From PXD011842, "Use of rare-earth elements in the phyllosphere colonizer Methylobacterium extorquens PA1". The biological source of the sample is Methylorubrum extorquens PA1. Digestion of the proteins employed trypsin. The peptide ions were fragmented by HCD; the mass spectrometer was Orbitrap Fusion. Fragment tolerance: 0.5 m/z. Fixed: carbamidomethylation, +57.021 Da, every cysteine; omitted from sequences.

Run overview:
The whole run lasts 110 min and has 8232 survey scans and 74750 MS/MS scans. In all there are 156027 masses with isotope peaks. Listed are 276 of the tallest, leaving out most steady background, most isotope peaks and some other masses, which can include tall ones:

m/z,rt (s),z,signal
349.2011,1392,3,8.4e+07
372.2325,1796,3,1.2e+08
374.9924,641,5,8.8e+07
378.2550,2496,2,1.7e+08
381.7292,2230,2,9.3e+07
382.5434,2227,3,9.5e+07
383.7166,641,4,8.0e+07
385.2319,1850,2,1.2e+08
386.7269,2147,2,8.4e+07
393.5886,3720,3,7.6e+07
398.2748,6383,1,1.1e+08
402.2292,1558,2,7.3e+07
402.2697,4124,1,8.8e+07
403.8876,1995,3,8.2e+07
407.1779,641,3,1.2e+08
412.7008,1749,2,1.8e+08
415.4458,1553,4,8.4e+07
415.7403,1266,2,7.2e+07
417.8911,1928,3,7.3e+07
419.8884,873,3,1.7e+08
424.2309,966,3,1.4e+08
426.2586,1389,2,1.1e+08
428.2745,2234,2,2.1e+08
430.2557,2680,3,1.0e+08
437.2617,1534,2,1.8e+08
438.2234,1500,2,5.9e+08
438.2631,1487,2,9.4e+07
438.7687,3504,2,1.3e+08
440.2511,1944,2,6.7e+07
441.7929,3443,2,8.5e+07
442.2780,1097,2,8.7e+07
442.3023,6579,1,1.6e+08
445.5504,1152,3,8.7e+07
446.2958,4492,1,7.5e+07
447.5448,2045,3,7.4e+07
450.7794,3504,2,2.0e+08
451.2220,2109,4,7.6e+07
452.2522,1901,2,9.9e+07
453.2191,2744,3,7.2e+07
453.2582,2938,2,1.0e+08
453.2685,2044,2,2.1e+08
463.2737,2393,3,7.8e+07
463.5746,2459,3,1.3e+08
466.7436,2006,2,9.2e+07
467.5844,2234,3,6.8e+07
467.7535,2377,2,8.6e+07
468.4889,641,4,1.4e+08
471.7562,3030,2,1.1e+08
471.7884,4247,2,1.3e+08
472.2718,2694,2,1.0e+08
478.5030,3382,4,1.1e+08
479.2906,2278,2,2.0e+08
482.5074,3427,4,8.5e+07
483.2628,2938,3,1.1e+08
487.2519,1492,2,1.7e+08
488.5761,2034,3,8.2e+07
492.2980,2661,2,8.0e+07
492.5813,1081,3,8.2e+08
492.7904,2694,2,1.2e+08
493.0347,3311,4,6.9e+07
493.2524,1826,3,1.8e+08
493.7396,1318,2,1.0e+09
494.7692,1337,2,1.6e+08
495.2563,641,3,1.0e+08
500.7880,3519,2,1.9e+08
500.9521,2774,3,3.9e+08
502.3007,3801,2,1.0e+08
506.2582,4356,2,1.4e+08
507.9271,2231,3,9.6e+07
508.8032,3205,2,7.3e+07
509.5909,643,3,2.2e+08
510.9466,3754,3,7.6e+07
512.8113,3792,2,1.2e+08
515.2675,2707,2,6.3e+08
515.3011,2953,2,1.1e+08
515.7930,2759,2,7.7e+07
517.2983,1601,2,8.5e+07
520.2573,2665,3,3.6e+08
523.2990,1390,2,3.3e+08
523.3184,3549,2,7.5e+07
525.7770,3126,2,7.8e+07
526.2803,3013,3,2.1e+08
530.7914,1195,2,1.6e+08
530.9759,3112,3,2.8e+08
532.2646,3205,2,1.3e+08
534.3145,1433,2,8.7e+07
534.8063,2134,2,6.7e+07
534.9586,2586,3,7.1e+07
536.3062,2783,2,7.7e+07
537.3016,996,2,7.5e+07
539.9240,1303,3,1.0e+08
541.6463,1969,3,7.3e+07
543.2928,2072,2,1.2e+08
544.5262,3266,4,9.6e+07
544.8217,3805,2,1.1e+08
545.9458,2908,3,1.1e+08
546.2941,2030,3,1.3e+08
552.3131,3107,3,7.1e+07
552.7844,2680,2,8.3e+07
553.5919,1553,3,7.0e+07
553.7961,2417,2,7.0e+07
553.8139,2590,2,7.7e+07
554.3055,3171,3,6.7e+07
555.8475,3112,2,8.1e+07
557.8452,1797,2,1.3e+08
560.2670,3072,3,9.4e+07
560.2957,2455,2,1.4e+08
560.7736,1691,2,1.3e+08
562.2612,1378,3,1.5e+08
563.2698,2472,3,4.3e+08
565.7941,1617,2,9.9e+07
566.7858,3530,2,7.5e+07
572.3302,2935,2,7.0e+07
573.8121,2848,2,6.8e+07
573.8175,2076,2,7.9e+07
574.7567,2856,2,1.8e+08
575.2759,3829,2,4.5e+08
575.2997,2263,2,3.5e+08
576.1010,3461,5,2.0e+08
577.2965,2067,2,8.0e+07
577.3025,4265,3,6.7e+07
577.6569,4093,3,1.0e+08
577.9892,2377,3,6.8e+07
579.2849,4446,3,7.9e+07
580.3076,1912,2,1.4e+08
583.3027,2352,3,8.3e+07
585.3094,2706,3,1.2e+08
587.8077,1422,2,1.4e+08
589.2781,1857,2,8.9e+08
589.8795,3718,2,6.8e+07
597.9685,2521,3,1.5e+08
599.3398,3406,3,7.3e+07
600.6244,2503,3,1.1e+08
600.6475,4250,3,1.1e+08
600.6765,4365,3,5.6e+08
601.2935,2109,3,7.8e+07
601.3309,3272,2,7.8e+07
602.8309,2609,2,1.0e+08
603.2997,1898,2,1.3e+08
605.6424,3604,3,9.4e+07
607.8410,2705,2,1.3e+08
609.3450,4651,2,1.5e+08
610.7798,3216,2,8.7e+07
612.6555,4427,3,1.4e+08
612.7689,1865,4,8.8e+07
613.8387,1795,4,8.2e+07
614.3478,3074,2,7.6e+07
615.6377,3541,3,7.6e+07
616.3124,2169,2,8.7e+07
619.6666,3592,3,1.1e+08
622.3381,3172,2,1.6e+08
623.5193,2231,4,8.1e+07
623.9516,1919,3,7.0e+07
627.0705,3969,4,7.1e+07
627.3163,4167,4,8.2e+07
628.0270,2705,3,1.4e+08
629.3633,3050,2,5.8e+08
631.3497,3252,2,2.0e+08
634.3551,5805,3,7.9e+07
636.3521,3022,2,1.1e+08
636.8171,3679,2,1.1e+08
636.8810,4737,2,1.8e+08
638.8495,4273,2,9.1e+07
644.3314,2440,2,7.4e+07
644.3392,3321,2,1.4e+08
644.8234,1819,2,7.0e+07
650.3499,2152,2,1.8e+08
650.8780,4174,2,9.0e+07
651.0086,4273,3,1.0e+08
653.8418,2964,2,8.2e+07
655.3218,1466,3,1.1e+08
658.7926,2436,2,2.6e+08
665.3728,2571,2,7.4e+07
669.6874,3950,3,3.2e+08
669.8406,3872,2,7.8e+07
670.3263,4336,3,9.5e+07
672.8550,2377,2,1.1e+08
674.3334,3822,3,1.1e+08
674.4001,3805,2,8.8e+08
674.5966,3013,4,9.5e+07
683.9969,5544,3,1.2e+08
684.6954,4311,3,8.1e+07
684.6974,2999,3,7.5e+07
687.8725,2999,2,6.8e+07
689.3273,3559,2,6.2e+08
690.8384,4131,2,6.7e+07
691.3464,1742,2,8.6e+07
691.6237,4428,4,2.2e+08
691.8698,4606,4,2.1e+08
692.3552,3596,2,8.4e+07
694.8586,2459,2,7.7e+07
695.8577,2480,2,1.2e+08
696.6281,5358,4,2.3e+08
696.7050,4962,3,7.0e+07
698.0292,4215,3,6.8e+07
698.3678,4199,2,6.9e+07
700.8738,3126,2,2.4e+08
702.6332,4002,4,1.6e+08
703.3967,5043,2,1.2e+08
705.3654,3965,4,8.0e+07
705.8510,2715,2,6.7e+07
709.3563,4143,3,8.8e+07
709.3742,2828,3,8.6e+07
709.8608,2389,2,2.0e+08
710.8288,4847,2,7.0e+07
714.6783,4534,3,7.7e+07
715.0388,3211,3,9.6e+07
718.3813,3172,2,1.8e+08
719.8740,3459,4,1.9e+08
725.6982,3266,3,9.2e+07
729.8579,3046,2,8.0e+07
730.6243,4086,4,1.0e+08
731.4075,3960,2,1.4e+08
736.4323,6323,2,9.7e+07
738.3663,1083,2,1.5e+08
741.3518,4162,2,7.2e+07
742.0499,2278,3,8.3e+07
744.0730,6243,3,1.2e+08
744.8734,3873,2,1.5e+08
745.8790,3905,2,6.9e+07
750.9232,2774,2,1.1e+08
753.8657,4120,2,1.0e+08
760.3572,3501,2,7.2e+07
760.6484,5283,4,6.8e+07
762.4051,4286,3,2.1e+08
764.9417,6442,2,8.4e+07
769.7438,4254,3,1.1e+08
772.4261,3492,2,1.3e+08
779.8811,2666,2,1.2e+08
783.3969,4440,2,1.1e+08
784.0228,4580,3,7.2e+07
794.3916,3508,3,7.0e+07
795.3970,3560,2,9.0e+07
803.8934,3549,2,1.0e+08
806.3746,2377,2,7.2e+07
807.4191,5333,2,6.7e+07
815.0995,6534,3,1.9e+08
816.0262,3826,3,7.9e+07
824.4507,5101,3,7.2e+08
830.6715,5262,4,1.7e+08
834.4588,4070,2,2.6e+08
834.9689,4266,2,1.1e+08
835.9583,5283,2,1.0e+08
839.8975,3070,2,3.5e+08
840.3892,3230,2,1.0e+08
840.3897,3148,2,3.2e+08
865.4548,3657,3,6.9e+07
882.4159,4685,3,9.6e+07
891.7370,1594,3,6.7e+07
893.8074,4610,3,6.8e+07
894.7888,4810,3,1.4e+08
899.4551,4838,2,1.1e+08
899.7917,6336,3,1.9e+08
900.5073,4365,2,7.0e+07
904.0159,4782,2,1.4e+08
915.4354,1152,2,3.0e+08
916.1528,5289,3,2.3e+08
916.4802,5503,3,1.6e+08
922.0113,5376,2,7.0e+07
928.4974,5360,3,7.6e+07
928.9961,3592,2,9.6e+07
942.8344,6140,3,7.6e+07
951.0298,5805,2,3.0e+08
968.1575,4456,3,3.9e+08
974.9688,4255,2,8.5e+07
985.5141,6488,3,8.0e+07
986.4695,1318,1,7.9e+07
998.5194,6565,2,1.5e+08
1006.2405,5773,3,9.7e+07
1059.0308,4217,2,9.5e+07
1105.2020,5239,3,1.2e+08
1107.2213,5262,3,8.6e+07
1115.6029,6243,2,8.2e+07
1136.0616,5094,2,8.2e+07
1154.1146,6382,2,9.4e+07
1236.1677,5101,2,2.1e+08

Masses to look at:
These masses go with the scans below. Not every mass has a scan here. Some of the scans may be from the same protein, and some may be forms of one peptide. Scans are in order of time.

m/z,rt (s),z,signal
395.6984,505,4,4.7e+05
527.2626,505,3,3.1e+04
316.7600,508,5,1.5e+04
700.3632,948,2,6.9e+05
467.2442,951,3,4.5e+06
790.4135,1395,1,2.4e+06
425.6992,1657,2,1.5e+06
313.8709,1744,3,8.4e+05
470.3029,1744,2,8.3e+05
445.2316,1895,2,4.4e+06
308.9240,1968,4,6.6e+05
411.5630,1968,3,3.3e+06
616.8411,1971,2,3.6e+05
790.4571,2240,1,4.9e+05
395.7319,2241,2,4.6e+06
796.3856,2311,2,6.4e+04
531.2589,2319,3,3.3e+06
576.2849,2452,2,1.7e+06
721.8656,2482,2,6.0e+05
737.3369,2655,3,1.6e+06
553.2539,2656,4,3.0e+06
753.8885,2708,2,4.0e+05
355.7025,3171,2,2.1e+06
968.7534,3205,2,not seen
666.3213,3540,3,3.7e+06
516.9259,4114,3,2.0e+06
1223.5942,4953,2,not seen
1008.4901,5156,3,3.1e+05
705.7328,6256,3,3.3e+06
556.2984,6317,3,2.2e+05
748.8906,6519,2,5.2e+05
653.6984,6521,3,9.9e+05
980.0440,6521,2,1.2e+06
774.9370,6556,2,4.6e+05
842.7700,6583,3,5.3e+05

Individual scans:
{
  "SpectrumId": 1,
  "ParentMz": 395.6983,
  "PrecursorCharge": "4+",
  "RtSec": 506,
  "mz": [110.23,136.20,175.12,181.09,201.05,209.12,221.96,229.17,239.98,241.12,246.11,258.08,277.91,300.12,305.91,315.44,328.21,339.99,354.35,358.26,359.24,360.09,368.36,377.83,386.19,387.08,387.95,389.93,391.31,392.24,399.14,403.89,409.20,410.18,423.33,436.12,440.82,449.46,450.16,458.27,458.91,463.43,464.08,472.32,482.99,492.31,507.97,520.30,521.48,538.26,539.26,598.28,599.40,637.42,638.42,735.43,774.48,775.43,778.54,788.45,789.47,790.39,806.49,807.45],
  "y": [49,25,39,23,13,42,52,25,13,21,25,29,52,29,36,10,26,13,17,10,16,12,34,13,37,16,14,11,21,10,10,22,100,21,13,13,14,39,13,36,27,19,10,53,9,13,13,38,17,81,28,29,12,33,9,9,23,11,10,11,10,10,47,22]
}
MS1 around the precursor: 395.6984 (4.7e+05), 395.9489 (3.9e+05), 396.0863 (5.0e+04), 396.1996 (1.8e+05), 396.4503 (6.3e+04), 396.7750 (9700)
Top candidate: TRQPDHAHVEYAR (0.99)
Protein: Phospho-2-dehydro-3-deoxyheptonate aldolase (KEC54_11455, A0AAX3WPV1, Methylorubrum extorquens)
Matched peaks:
imm(H)	110.23
imm(Y)	136.20
y1	175.12
y2-NH3	229.17
b2-NH3	241.12
y2	246.11
b2	258.08
a3	358.26
b6++	368.36
b3	386.19
b7++	403.89
y3	409.20
y3 isotope	410.18
y7++	423.33
b8++	472.32
y4	538.26
y4 isotope	539.26
b5	598.28
b5 isotope	599.40
y5	637.42
y5 isotope	638.42
b6	735.43
b7	806.49
b7 isotope	807.45

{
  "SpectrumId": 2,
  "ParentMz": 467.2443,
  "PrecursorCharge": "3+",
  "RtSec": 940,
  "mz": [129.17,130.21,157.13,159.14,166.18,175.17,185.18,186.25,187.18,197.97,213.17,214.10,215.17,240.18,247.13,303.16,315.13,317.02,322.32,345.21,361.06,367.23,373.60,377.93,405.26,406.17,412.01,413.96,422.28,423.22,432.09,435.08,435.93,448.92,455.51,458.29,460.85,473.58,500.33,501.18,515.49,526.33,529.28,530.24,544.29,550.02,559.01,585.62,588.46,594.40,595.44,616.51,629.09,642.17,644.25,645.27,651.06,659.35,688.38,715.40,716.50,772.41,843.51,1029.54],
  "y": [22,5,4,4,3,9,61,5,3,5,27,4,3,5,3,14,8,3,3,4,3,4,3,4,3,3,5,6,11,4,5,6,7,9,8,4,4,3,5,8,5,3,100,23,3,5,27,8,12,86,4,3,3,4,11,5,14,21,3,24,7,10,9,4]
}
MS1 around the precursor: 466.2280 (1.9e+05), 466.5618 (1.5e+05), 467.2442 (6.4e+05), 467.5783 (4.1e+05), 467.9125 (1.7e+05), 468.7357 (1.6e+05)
Top candidate: VLASGEKADPEAGR (0.99)
Protein: Protein translocase subunit SecA (secA, B7KUB4, Methylorubrum extorquens)
Matched peaks:
y1-H2O	157.13
y1	175.17
a2	185.18
b2	213.17
y3	303.16
y8++	422.28
y10++	515.49
y5	529.28
y5 isotope	530.24
y11++	559.01
y12++	594.40
y6	644.25
y6 isotope	645.27
y13++	651.06
y7	715.40
y7 isotope	716.50
y8	843.51
y10	1029.54

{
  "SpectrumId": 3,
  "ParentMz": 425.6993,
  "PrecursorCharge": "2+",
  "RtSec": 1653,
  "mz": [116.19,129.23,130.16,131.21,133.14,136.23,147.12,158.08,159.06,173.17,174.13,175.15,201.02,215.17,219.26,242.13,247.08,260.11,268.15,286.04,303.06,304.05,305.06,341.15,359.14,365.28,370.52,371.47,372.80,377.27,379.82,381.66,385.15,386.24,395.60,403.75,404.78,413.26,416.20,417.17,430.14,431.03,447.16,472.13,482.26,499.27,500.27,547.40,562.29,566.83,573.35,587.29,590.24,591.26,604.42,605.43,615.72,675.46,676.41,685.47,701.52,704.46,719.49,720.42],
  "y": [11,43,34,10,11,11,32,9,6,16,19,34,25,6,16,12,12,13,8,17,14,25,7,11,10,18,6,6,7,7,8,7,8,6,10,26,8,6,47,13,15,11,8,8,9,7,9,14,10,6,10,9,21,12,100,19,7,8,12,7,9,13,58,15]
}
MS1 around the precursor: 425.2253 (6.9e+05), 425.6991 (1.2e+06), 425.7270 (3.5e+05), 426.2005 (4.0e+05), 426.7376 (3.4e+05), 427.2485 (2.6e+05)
Top candidate: MDGMLQR (0.99)
Protein: Protein translocase subunit SecA (secA, B7KUB4, Methylorubrum extorquens)
Matched peaks:
y1-NH3	158.08
y1	175.15
b2	247.08
y2	303.06
b3	304.05
y3	416.20
y4	547.40
y5-NH3	587.29
y5	604.42
y5 isotope	605.43
b6	676.41
y6	719.49
y6 isotope	720.42

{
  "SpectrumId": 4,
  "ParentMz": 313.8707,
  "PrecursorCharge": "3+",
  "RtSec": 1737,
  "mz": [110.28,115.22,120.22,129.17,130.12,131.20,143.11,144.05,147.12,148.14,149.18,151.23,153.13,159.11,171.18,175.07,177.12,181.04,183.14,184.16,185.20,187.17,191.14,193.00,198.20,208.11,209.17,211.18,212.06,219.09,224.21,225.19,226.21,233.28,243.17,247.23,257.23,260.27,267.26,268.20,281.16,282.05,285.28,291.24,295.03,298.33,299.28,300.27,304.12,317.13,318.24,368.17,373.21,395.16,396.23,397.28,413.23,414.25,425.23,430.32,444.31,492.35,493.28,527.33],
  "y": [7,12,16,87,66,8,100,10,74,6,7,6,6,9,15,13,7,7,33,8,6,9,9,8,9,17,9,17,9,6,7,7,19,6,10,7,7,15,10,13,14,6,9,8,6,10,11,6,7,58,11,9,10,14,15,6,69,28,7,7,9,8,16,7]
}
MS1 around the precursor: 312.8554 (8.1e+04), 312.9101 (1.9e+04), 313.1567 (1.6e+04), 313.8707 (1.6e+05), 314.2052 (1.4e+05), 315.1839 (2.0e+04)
Top candidate: GIKNPIGLK (0.99)
Protein: Phospho-2-dehydro-3-deoxyheptonate aldolase (KEC54_11455, A0AAX3WPV1, Methylorubrum extorquens)
Matched peaks:
y1-H2O	129.17
a2	143.11
y1	147.12
b2-H2O	153.13
b2	171.18
y2-NH3	243.17
y2	260.27
b3	299.28
y3	317.13
b4	413.23
y4	430.32
b5-H2O	492.35
y5	527.33

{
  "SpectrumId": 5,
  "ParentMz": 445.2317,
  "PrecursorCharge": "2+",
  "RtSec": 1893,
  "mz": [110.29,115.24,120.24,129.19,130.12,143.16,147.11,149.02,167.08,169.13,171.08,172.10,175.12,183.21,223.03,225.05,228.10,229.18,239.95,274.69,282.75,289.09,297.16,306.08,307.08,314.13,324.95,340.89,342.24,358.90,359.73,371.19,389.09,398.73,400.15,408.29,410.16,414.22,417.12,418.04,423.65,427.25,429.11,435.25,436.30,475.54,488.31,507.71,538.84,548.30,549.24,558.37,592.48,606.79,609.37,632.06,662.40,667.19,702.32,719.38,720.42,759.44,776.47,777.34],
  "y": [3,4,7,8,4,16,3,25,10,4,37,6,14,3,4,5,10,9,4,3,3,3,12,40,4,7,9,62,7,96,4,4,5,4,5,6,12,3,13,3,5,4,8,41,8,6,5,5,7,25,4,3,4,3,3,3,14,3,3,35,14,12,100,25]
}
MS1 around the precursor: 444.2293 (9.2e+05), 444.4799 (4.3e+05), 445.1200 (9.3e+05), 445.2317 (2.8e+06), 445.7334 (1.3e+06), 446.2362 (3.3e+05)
Top candidate: LGGNLEMR (0.99)
Protein: Protein translocase subunit SecA (secA, B7KUB4, Methylorubrum extorquens)
Matched peaks:
a2	143.16
b2	171.08
y1	175.12
b3	228.10
y4++	274.69
y2	306.08
b4	342.24
y3-H2O	417.12
y3-H2O isotope	418.04
a5	427.25
y3	435.25
y4	548.30
y4 isotope	549.24
y5	662.40
y6-NH3	702.32
y6	719.38
y6 isotope	720.42
y7-NH3	759.44
y7	776.47
y7 isotope	777.34

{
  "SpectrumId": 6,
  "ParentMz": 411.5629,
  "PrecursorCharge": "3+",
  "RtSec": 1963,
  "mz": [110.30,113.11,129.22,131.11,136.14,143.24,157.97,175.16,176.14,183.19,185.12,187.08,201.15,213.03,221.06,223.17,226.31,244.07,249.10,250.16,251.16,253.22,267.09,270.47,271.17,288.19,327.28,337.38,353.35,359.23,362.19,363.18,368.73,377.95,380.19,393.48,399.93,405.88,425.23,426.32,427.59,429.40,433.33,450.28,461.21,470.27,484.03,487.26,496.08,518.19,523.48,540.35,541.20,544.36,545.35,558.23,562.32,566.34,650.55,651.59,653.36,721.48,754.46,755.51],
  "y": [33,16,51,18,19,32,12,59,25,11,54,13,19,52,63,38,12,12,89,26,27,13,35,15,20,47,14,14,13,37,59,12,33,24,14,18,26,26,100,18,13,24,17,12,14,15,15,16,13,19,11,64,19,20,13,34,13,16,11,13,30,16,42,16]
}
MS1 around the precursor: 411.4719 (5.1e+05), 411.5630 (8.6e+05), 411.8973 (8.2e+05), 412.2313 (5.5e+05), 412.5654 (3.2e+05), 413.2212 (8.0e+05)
Top candidate: EHLVTLDHLR (0.99)
Protein: Protein translocase subunit SecA (secA, B7KUB4, Methylorubrum extorquens)
Matched peaks:
y1	175.16
b2-H2O	249.10
b2	267.09
y2	288.19
y5++	327.28
b3-H2O	362.19
b3-H2O isotope	363.18
y9+++ or y6-H2O++	368.73
y6++	377.95
b3	380.19
parent-H2O+++	405.88
y3	425.23
y3 isotope	426.32
b4-H2O	461.21
y8++	484.03
y4	540.35
y4 isotope	541.20
b5-H2O	562.32
y5	653.36
y6	754.46
y6 isotope	755.51

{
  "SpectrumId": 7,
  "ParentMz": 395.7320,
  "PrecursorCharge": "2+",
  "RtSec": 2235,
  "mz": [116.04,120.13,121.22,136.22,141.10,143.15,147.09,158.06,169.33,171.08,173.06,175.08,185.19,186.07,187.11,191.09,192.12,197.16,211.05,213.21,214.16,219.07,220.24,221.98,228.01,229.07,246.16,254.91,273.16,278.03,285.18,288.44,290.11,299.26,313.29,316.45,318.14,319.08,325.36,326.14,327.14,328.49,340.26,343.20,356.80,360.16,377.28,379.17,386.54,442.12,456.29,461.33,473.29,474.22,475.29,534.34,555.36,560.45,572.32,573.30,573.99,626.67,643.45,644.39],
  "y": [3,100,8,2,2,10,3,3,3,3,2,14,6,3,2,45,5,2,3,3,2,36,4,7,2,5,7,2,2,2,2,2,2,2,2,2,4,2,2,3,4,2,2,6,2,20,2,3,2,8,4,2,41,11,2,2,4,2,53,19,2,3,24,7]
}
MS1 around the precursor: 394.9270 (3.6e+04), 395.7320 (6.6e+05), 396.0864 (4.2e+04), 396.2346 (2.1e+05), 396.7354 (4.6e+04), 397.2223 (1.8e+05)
Top candidate: FAVLNAR (0.99)
Protein: Protein translocase subunit SecA (secA, B7KUB4, Methylorubrum extorquens)
Matched peaks:
y1-NH3	158.06
y1	175.08
a2	191.09
b2	219.07
y2-NH3	229.07
y2	246.16
a3	290.11
b3	318.14
y3	360.16
y4	473.29
y4 isotope	474.22
y5	572.32
y5 isotope	573.30
y6	643.45
y6 isotope	644.39

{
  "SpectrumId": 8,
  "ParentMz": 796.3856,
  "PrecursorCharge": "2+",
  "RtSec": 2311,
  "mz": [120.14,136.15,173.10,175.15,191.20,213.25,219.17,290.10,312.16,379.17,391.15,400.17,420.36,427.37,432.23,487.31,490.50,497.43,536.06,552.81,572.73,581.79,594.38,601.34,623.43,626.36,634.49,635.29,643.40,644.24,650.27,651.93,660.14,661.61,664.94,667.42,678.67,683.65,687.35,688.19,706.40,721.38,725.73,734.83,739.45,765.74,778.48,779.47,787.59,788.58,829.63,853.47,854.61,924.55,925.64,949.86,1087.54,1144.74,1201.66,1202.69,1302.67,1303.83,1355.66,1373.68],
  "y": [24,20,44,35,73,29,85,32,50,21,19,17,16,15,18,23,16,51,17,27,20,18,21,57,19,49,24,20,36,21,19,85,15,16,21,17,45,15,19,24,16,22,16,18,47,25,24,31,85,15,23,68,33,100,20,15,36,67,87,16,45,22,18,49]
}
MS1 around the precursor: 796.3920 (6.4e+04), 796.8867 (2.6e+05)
Top candidate: AFATGGYANLENAHR (0.99)
Protein: Phospho-2-dehydro-3-deoxyheptonate aldolase (KEC54_11455, A0AAX3WPV1, Methylorubrum extorquens)
Matched peaks:
imm(F)	120.14
imm(Y)	136.15
y1	175.15
a2	191.20
b2	219.17
b3	290.10
y2	312.16
b4	391.15
a5	420.36
y7++	427.37
b6-H2O	487.31
y4	497.43
y11++	601.34
y5	626.36
b7-H2O	650.27
y12++	651.93
y13++	687.35
b8-H2O or y6-H2O	721.38
y6	739.45
parent-H2O++	787.59
y7	853.47
y7 isotope	854.61
y8	924.55
y8 isotope	925.64
y9	1087.54
y10	1144.74
y11	1201.66
y11 isotope	1202.69
y12	1302.67
y12 isotope	1303.83
y13-H2O	1355.66
y13	1373.68

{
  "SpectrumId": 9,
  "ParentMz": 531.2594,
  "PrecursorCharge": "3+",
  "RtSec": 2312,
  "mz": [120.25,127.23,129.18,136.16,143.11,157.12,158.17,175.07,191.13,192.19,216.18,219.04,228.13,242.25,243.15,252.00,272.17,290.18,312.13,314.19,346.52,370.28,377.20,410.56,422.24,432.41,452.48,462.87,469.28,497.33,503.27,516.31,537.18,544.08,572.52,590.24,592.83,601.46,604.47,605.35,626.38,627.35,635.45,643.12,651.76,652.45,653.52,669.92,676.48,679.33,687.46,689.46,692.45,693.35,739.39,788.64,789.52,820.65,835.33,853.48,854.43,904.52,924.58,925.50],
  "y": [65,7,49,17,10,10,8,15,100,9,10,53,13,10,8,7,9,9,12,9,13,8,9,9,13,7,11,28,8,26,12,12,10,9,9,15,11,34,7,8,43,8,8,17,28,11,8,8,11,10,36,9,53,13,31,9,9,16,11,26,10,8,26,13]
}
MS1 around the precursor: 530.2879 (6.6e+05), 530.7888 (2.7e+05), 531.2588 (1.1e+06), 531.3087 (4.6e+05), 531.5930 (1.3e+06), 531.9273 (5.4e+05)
The same neutral mass as scan 8, in a different charge state and at about the same time. Shared peaks include that scan's y1, y2, y4, y5, y8, y11++, y12++ and y13++.
Top candidate: AFATGGYANLENAHR (0.99)
Protein: Phospho-2-dehydro-3-deoxyheptonate aldolase (KEC54_11455, A0AAX3WPV1, Methylorubrum extorquens)
Matched peaks:
imm(F)	120.25
imm(Y)	136.16
y1	175.07
a2	191.13
b2	219.04
b3-H2O	272.17
b3	290.18
y2	312.13
y8++	462.87
y4	497.33
y11++	601.46
b12++	605.35
y5	626.38
y5 isotope	627.35
y12++	651.76
y13++	687.46
y6 or b8	739.39
y7 or b9	853.48
y8	924.58
y8 isotope	925.50

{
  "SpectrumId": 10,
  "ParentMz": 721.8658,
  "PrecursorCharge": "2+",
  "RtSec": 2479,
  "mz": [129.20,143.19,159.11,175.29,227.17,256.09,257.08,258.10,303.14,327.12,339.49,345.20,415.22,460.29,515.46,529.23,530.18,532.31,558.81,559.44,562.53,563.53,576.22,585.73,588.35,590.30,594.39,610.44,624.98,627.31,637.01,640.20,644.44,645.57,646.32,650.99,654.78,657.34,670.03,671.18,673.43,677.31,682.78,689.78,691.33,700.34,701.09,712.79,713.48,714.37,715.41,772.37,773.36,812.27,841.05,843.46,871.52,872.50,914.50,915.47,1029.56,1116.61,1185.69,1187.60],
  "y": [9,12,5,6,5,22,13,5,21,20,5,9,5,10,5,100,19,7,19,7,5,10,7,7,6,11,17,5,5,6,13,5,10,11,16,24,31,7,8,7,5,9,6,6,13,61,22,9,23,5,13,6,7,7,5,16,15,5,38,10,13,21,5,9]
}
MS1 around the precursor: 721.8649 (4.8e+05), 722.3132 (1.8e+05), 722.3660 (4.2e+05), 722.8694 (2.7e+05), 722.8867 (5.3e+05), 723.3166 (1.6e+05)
Against scan 2, the neutral mass is about 43.01 Da heavier. Shared peaks include that scan's y6, y7, y8, y10, y10++, y11++, y12++ and y13++. Shifted by that mass: that scan's b2 to 256.09.
Top candidate: [Carbamyl]-VLASGEKADPEAGR (0.85)
Protein: Protein translocase subunit SecA (secA, B7KUB4, Methylorubrum extorquens)
Matched peaks:
b1	143.19
y1	175.29
b2	256.09
y3	303.14
b3	327.12
y4-NH3	415.22
y10++	515.46
y5	529.23
y5 isotope	530.18
y11++	558.81
y12++	594.39
y6-NH3	627.31
y6	644.44
y13++	650.99
parent-H2O++	712.79
y7	715.41
y8	843.46
b9	914.50
b9 isotope	915.47
y10	1029.56
y11	1116.61
y12	1187.60

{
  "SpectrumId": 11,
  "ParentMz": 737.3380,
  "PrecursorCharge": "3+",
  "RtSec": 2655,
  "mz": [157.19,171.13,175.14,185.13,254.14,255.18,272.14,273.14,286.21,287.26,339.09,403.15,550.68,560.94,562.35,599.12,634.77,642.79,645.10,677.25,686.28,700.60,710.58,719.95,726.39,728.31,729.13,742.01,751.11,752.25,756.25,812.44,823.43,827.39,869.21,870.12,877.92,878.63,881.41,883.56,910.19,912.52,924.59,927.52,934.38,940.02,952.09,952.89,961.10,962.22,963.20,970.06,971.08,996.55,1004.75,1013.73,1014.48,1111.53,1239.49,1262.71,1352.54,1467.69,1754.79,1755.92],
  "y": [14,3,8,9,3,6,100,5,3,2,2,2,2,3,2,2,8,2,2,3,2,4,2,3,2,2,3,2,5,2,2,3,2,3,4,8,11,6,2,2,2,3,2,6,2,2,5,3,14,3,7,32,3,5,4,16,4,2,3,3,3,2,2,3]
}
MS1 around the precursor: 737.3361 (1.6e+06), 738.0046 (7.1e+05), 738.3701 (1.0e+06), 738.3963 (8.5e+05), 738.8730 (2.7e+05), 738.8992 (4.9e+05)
Top candidate: ALTADDLQDRYHTYCDPR (0.99)
Protein: Phospho-2-dehydro-3-deoxyheptonate aldolase (KEC54_11455, A0AAX3WPV1, Methylorubrum extorquens)
Matched peaks:
a2 or y1-H2O	157.19
y1	175.14
b2	185.13
y2-H2O	254.14
y2-NH3	255.18
y2	272.14
b3	286.21
b13-H2O++	742.01
b13++	751.11
y12++	812.44
b14-H2O++	823.43
y13++	870.12
b15++	912.52
y14++	927.52
b16-H2O++	961.10
y15++	963.20
b16++	970.06
y16++	1013.73
y8	1111.53
b11	1262.71

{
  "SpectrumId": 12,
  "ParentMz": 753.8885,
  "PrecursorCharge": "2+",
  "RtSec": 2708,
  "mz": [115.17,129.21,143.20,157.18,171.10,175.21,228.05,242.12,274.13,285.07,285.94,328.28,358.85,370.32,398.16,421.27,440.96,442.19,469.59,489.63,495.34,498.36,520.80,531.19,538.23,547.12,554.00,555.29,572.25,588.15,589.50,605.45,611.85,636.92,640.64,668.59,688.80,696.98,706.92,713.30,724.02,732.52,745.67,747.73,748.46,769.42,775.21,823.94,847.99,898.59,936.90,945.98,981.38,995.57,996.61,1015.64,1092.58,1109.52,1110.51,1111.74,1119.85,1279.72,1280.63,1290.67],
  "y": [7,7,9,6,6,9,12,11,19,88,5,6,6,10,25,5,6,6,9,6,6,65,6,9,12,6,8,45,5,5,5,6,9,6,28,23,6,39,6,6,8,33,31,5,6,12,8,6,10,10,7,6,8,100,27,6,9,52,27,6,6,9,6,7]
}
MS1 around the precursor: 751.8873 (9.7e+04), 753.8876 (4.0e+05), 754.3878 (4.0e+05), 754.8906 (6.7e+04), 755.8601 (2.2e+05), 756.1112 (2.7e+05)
Top candidate: [Carbamyl]-AIGINPETHQEVR (0.85)
Protein: Phospho-2-dehydro-3-deoxyheptonate aldolase (KEC54_11455, A0AAX3WPV1, Methylorubrum extorquens)
Matched peaks:
b1	115.17
y1-H2O	157.18
y1	175.21
b2	228.05
y2	274.13
b3	285.07
a4	370.32
b4	398.16
b5-NH3	495.34
y8++	498.36
y4	531.19
y9++	555.29
y10++	611.85
y11++	640.64
y5	668.59
y12++	696.98
y6	769.42
y7	898.59
y8	995.57
y8 isotope	996.61
y9-NH3	1092.58
y9	1109.52
y9 isotope	1110.51
y11	1279.72
y11 isotope	1280.63

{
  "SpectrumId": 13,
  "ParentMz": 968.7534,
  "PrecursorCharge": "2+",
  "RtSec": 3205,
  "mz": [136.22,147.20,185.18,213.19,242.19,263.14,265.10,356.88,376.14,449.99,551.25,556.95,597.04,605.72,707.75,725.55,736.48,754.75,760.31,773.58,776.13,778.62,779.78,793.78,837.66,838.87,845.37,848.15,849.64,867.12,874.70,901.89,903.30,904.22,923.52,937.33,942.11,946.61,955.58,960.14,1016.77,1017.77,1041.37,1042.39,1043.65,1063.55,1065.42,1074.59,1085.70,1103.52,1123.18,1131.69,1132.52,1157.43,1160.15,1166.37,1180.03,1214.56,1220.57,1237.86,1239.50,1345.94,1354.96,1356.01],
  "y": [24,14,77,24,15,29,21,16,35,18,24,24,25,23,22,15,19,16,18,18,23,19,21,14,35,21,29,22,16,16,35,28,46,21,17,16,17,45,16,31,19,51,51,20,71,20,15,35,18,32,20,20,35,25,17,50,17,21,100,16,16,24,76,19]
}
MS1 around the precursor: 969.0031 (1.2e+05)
Top candidate: unidentified

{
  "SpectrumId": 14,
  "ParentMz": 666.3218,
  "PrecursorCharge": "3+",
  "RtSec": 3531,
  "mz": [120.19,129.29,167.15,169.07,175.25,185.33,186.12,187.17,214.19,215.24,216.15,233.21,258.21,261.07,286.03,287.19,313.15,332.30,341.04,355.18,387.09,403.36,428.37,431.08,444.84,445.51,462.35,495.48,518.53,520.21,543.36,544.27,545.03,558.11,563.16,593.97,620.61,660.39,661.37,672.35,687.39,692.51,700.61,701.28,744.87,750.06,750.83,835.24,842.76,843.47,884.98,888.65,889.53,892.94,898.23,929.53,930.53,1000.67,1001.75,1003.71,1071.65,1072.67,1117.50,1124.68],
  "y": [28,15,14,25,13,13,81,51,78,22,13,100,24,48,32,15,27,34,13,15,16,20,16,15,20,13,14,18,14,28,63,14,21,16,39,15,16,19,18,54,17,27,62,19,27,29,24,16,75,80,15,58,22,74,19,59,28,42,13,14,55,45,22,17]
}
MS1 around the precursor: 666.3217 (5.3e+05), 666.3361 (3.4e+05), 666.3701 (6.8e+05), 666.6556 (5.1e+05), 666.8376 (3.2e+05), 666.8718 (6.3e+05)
Top candidate: NVVWVCDPMHGNTIAAGR (0.90)
Protein: Phospho-2-dehydro-3-deoxyheptonate aldolase (KEC54_11455, A0AAX3WPV1, Methylorubrum extorquens)
Matched peaks:
y1	175.25
a2	186.12
b2	214.19
b3	313.15
y11++	563.16
y12++	620.61
parent-H2O+++	660.39
y13++	700.61
y14++	750.06
y15++	842.76
y11	1124.68

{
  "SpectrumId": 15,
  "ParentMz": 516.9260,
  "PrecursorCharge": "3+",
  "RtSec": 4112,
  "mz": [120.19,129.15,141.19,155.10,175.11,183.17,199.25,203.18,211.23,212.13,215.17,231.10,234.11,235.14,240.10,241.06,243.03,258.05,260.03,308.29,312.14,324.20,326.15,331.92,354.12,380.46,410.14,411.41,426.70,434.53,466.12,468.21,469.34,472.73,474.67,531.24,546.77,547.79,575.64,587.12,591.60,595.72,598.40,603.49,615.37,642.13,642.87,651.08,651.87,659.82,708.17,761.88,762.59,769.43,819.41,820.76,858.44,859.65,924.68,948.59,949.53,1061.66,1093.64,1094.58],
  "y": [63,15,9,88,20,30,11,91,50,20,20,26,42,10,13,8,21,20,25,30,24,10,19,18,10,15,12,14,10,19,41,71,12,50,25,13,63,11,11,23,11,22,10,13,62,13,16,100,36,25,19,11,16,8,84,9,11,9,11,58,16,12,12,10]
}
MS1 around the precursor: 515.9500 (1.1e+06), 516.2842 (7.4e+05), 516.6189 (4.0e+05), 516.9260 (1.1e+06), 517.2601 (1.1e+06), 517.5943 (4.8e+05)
Top candidate: VMQEIEGFFGVHR (0.99)
Protein: Phospho-2-dehydro-3-deoxyheptonate aldolase (KEC54_11455, A0AAX3WPV1, Methylorubrum extorquens)
Matched peaks:
imm(F)	120.19
y1	175.11
a2	203.18
b2	231.10
y5++	308.29
y2	312.14
y7++	410.14
y4	468.21
y4 isotope	469.34
y8++	474.67
y9++	531.24
y10++	595.72
y5	615.37
y11++	659.82
y7	819.41
y8	948.59
y8 isotope	949.53
y9	1061.66

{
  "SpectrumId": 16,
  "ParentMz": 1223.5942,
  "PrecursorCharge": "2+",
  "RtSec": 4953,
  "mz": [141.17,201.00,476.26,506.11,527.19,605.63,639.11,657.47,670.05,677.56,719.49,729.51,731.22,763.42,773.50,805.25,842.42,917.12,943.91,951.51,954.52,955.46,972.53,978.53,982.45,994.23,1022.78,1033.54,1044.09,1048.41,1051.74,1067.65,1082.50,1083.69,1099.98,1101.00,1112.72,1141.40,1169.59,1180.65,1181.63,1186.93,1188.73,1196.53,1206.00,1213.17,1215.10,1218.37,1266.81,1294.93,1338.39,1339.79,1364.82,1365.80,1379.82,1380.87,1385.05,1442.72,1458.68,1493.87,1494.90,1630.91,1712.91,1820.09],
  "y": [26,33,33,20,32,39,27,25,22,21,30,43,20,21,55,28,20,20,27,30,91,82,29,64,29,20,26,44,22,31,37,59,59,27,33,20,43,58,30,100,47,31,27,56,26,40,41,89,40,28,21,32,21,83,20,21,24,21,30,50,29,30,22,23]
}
Top candidate: TTDFYTSHEALLLGYEESLTR (0.99)
Protein: Phospho-2-dehydro-3-deoxyheptonate aldolase (KEC54_11455, A0AAX3WPV1, Methylorubrum extorquens)
Matched peaks:
y4	476.26
b6	729.51
y8	954.52
y9	1067.65
b9	1082.50
b9 isotope	1083.69
y10	1180.65
y10 isotope	1181.63
y12	1364.82
b12	1379.82
b12 isotope	1380.87
y13	1493.87
y13 isotope	1494.90
y14	1630.91
b15	1712.91

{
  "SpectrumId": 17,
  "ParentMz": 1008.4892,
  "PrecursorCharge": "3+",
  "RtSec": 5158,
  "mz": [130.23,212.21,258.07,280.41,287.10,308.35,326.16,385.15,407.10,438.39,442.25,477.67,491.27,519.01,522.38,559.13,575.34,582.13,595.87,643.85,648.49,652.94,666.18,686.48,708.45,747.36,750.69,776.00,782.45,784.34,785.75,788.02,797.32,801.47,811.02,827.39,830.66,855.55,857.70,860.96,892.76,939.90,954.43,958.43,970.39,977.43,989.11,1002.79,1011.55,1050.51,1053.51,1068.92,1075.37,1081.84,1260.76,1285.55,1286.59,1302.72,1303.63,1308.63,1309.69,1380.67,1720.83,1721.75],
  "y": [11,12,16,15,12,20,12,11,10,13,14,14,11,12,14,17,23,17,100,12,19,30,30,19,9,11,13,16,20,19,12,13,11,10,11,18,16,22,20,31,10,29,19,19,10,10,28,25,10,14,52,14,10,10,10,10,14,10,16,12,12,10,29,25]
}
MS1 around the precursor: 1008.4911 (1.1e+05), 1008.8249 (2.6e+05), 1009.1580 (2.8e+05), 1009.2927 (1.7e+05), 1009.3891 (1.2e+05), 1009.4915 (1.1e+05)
Top candidate: HGVIDDFVAVHIPENAYAEQWDAEGLK (0.99)
Protein: Protein translocase subunit SecA (secA, B7KUB4, Methylorubrum extorquens)
Matched peaks:
b4	407.10
b8++	442.25
b9++	477.67
b5	522.38
b11++	595.87
b7	784.34
y15++	860.96
b17++	939.90
b9	954.43
parent-H2O+++	1002.79
b10	1053.51
y9	1075.37
b12-H2O	1285.55
b12	1303.63
y11	1309.69
y12	1380.67
y15	1720.83
y15 isotope	1721.75

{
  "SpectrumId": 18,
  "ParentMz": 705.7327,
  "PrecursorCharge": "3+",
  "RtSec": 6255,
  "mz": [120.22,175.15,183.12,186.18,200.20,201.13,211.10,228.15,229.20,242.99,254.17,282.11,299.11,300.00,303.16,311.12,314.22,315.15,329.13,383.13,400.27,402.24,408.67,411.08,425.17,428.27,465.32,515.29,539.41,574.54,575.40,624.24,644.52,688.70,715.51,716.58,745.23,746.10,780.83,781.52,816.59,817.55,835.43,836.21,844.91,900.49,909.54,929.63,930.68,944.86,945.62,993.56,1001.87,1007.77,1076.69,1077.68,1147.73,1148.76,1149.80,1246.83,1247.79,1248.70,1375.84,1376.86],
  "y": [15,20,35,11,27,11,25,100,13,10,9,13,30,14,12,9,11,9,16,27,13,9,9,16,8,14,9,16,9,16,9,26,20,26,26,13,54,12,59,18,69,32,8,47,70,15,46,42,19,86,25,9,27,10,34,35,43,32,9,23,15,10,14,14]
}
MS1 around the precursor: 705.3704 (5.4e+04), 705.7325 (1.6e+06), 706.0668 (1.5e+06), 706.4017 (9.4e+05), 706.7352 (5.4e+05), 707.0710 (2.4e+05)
Top candidate: LNAEQALEVAFLTAELVKR (0.99)
Protein: Phospho-2-dehydro-3-deoxyheptonate aldolase (KEC54_11455, A0AAX3WPV1, Methylorubrum extorquens)
Matched peaks:
imm(F)	120.22
y1	175.15
a2	200.20
b2-NH3	211.10
b2	228.15
b3-NH3	282.11
b3	299.11
y2	303.16
a4	400.27
y3	402.24
b4	428.27
y8++	465.32
y10++	574.54
y11++ or y17-H2O+++	624.24
y5	644.52
y12++	688.70
y6	715.51
y6 isotope	716.58
y13++	745.23
y14++	780.83
y7	816.59
y7 isotope	817.55
y15++	844.91
y8	929.63
y8 isotope	930.68
y17++	944.86
y18++	1001.87
y9	1076.69
y10	1147.73
y10 isotope	1148.76
y11	1246.83
y11 isotope	1247.79
y12	1375.84
y12 isotope	1376.86

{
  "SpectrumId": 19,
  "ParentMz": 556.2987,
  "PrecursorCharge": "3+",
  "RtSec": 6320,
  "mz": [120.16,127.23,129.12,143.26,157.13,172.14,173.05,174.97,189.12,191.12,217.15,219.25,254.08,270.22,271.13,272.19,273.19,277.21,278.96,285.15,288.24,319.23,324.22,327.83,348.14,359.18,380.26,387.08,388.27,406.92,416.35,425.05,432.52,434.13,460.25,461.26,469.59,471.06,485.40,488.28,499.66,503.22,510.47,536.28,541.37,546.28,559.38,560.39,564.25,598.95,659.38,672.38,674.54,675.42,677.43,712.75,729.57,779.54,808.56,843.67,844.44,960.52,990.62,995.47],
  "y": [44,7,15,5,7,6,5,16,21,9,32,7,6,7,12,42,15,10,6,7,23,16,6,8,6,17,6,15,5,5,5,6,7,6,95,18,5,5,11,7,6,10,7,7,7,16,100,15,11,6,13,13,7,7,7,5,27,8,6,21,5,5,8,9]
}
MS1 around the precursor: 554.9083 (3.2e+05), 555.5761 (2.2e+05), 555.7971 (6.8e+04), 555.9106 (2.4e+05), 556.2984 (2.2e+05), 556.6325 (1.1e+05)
Top candidate: SEAFELFNGLVTALR (0.99)
Protein: Protein translocase subunit SecA (secA, B7KUB4, Methylorubrum extorquens)
Matched peaks:
imm(F)	120.16
y1-H2O	157.13
y1	174.97
a2	189.12
b2	217.15
y2-NH3 or b3-NH3	271.13
y2 or b3	288.24
y3	359.18
y4	460.25
y4 isotope	461.26
y5-H2O	541.37
y5	559.38
y5 isotope	560.39
b5	564.25
b6-H2O	659.38
y6	672.38
b6	677.43
y7	729.57
y8	843.67
y9	990.62
b9	995.47

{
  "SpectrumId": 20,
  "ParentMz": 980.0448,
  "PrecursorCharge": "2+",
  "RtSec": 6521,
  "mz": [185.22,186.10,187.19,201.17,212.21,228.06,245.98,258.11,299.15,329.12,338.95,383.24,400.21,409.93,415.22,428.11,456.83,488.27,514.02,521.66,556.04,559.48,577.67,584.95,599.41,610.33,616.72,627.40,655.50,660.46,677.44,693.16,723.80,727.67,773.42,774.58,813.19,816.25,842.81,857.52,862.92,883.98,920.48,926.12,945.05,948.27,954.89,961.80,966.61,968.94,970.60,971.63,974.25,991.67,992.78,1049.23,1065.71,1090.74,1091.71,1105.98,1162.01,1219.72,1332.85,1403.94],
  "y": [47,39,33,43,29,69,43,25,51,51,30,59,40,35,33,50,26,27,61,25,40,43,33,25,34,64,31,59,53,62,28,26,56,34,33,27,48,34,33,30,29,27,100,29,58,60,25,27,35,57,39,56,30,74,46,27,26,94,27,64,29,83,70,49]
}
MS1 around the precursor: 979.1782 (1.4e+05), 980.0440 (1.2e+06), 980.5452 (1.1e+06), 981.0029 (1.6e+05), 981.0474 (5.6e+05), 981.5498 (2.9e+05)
Compared with scan 18, this peptide measures about 156.10 Da lighter. Recurring here: that scan's b2, b3 and b4. Shifted by that mass: scan 18's y5 to 488.27 (y4 here), y6 to 559.48 (y5 here), y7 to 660.46 (y6 here), y8 to 773.42 (y7 here), y9 to 920.48 (y8 here).
Top candidate: LNAEQALEVAFLTAELVK (0.99)
Protein: Phospho-2-dehydro-3-deoxyheptonate aldolase (KEC54_11455, A0AAX3WPV1, Methylorubrum extorquens)
Matched peaks:
b2	228.06
b3	299.15
b4	428.11
y4	488.27
y5	559.48
b6-NH3 or y11++	610.33
b6	627.40
y6	660.46
y7	773.42
y8	920.48
y9	991.67
y9 isotope	992.78
y10	1090.74
y10 isotope	1091.71
y11	1219.72
y12	1332.85
y13	1403.94

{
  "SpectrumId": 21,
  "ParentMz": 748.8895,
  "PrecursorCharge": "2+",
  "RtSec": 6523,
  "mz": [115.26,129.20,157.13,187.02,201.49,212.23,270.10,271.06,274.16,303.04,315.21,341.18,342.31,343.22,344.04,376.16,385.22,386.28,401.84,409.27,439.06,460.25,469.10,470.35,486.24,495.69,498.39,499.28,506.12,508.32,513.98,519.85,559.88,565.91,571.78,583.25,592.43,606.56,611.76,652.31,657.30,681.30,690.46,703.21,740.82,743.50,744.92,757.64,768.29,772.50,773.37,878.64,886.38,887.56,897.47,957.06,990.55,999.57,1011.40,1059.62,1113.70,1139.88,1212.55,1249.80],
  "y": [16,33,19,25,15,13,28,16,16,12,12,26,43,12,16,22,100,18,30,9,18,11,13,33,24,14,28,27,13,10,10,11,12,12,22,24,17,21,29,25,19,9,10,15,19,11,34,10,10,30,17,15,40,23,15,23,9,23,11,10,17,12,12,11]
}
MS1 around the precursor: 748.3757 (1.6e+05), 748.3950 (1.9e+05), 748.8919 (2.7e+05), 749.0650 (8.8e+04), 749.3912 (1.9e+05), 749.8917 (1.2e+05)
Top candidate: [Carbamyl]-LIDLLNPENEAGR (0.90)
Protein: Phospho-2-dehydro-3-deoxyheptonate aldolase (KEC54_11455, A0AAX3WPV1, Methylorubrum extorquens)
Matched peaks:
a1	129.20
b1	157.13
b2	270.10
y3	303.04
b3	385.22
b3 isotope	386.28
a4	470.35
b4	498.39
y7	772.50
y7 isotope	773.37
y8	886.38
y8 isotope	887.56
y9	999.57

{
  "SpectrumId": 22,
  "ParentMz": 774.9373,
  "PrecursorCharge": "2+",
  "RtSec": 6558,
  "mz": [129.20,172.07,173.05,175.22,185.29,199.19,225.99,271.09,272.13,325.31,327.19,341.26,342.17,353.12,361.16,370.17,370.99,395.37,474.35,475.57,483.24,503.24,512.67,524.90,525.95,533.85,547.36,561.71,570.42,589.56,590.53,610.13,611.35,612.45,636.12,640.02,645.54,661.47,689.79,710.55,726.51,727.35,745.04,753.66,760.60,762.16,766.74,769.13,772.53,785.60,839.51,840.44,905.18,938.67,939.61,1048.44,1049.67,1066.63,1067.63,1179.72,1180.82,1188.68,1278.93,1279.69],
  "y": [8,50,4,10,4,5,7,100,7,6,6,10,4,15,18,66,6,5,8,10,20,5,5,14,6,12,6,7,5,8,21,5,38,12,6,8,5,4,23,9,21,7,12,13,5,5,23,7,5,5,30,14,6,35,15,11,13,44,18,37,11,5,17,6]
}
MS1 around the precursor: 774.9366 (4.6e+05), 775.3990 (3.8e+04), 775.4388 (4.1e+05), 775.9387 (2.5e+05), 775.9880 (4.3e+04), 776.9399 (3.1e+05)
Top candidate: [Carbamyl]-QVVLQVLDHLWR (0.90)
Protein: Protein translocase subunit SecA (secA, B7KUB4, Methylorubrum extorquens)
Matched peaks:
b1	172.07
y1	175.22
b2	271.09
b3-NH3	353.12
y2	361.16
b3	370.17
b3 isotope	370.99
y3	474.35
b4	483.24
y8-H2O++	524.90
y8++	533.85
y9++	590.53
y4 or b5	611.35
y10++	640.02
y11++	689.79
b6	710.55
y5	726.51
y5 isotope	727.35
y6	839.51
y6 isotope	840.44
y7	938.67
y7 isotope	939.61
y8-NH3	1049.67
y8	1066.63
y8 isotope	1067.63
y9	1179.72
y9 isotope	1180.82
b10	1188.68
y10	1278.93

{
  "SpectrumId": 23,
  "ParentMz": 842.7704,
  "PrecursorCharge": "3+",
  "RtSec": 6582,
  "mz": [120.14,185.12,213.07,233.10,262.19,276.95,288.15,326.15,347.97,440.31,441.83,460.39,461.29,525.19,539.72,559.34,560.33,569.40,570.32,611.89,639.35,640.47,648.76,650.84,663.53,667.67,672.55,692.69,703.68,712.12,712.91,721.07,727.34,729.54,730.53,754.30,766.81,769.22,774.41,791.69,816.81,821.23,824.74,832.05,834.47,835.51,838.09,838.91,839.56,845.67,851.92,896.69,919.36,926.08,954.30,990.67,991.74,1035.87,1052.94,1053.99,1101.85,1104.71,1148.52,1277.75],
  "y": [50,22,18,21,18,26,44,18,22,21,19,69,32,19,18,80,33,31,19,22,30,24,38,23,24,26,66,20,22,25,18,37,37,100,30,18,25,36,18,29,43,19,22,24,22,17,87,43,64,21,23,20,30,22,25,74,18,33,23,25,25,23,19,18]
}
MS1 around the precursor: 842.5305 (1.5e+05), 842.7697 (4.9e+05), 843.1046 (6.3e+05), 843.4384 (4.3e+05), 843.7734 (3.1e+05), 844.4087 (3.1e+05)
Against scan 19, this peptide measures about 859.42 Da heavier. Recurring here: scan 19's y4, y5, y6, y7 and y9.
Top candidate: DPLNEYKSEAFELFNGLVTALR (0.99)
Protein: Protein translocase subunit SecA (secA, B7KUB4, Methylorubrum extorquens)
Matched peaks:
imm(F)	120.14
a2	185.12
b2	213.07
y2	288.15
b3	326.15
b4	440.31
y4	460.39
y5	559.34
y5 isotope	560.33
b5	569.40
y6	672.55
y7	729.54
y7 isotope	730.53
b13++	769.22
y9	990.67
y9 isotope	991.74

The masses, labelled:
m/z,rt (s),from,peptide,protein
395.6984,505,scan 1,TRQPDHAHVEYAR,Phospho-2-dehydro-3-deoxyheptonate aldolase (A0AAX3WPV1)
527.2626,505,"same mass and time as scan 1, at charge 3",TRQPDHAHVEYAR,Phospho-2-dehydro-3-deoxyheptonate aldolase (A0AAX3WPV1)
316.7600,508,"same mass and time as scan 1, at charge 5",TRQPDHAHVEYAR,Phospho-2-dehydro-3-deoxyheptonate aldolase (A0AAX3WPV1)
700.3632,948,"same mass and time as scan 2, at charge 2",VLASGEKADPEAGR,secA
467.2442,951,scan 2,VLASGEKADPEAGR,secA
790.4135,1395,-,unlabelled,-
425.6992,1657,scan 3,MDGMLQR,secA
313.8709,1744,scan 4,GIKNPIGLK,Phospho-2-dehydro-3-deoxyheptonate aldolase (A0AAX3WPV1)
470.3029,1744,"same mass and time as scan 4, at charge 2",GIKNPIGLK,Phospho-2-dehydro-3-deoxyheptonate aldolase (A0AAX3WPV1)
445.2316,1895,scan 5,LGGNLEMR,secA
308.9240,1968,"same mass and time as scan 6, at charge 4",EHLVTLDHLR,secA
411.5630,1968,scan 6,EHLVTLDHLR,secA
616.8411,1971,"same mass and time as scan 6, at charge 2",EHLVTLDHLR,secA
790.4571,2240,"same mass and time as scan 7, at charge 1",FAVLNAR,secA
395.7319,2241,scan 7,FAVLNAR,secA
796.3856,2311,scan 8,AFATGGYANLENAHR,Phospho-2-dehydro-3-deoxyheptonate aldolase (A0AAX3WPV1)
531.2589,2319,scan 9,AFATGGYANLENAHR,Phospho-2-dehydro-3-deoxyheptonate aldolase (A0AAX3WPV1)
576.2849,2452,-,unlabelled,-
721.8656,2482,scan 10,[Carbamyl]-VLASGEKADPEAGR,secA
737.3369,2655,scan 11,ALTADDLQDRYHTYCDPR,Phospho-2-dehydro-3-deoxyheptonate aldolase (A0AAX3WPV1)
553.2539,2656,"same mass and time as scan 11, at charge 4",ALTADDLQDRYHTYCDPR,Phospho-2-dehydro-3-deoxyheptonate aldolase (A0AAX3WPV1)
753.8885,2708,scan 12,[Carbamyl]-AIGINPETHQEVR,Phospho-2-dehydro-3-deoxyheptonate aldolase (A0AAX3WPV1)
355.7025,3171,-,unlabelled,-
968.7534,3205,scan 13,unlabelled,-
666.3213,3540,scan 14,NVVWVCDPMHGNTIAAGR,Phospho-2-dehydro-3-deoxyheptonate aldolase (A0AAX3WPV1)
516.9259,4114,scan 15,VMQEIEGFFGVHR,Phospho-2-dehydro-3-deoxyheptonate aldolase (A0AAX3WPV1)
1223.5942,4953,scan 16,TTDFYTSHEALLLGYEESLTR,Phospho-2-dehydro-3-deoxyheptonate aldolase (A0AAX3WPV1)
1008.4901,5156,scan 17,HGVIDDFVAVHIPENAYAEQWDAEGLK,secA
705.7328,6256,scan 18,LNAEQALEVAFLTAELVKR,Phospho-2-dehydro-3-deoxyheptonate aldolase (A0AAX3WPV1)
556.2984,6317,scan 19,SEAFELFNGLVTALR,secA
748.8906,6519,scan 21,[Carbamyl]-LIDLLNPENEAGR,Phospho-2-dehydro-3-deoxyheptonate aldolase (A0AAX3WPV1)
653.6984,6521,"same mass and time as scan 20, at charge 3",LNAEQALEVAFLTAELVK,Phospho-2-dehydro-3-deoxyheptonate aldolase (A0AAX3WPV1)
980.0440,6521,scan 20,LNAEQALEVAFLTAELVK,Phospho-2-dehydro-3-deoxyheptonate aldolase (A0AAX3WPV1)
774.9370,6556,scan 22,[Carbamyl]-QVVLQVLDHLWR,secA
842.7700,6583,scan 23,DPLNEYKSEAFELFNGLVTALR,secA

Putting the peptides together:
- Scans 1, 4, 8, 9, 11, 12, 14, 15, 16, 18, 20 and 21: 11 peptides of Phospho-2-dehydro-3-deoxyheptonate aldolase (KEC54_11455, A0AAX3WPV1, Methylorubrum extorquens). These scans cover residues 170-184, 215-248, 270-291, 304-316, 345-362, 371-383 and 410-446 of its 460 residues.
- Scans 2, 3, 5, 6, 7, 10, 17, 19, 22 and 23: 9 peptides of Protein translocase subunit SecA (secA, B7KUB4, Methylorubrum extorquens). These scans cover residues 488-494, 527-534, 566-579, 636-642, 714-740, 797-818 and 830-851 of its 970 residues.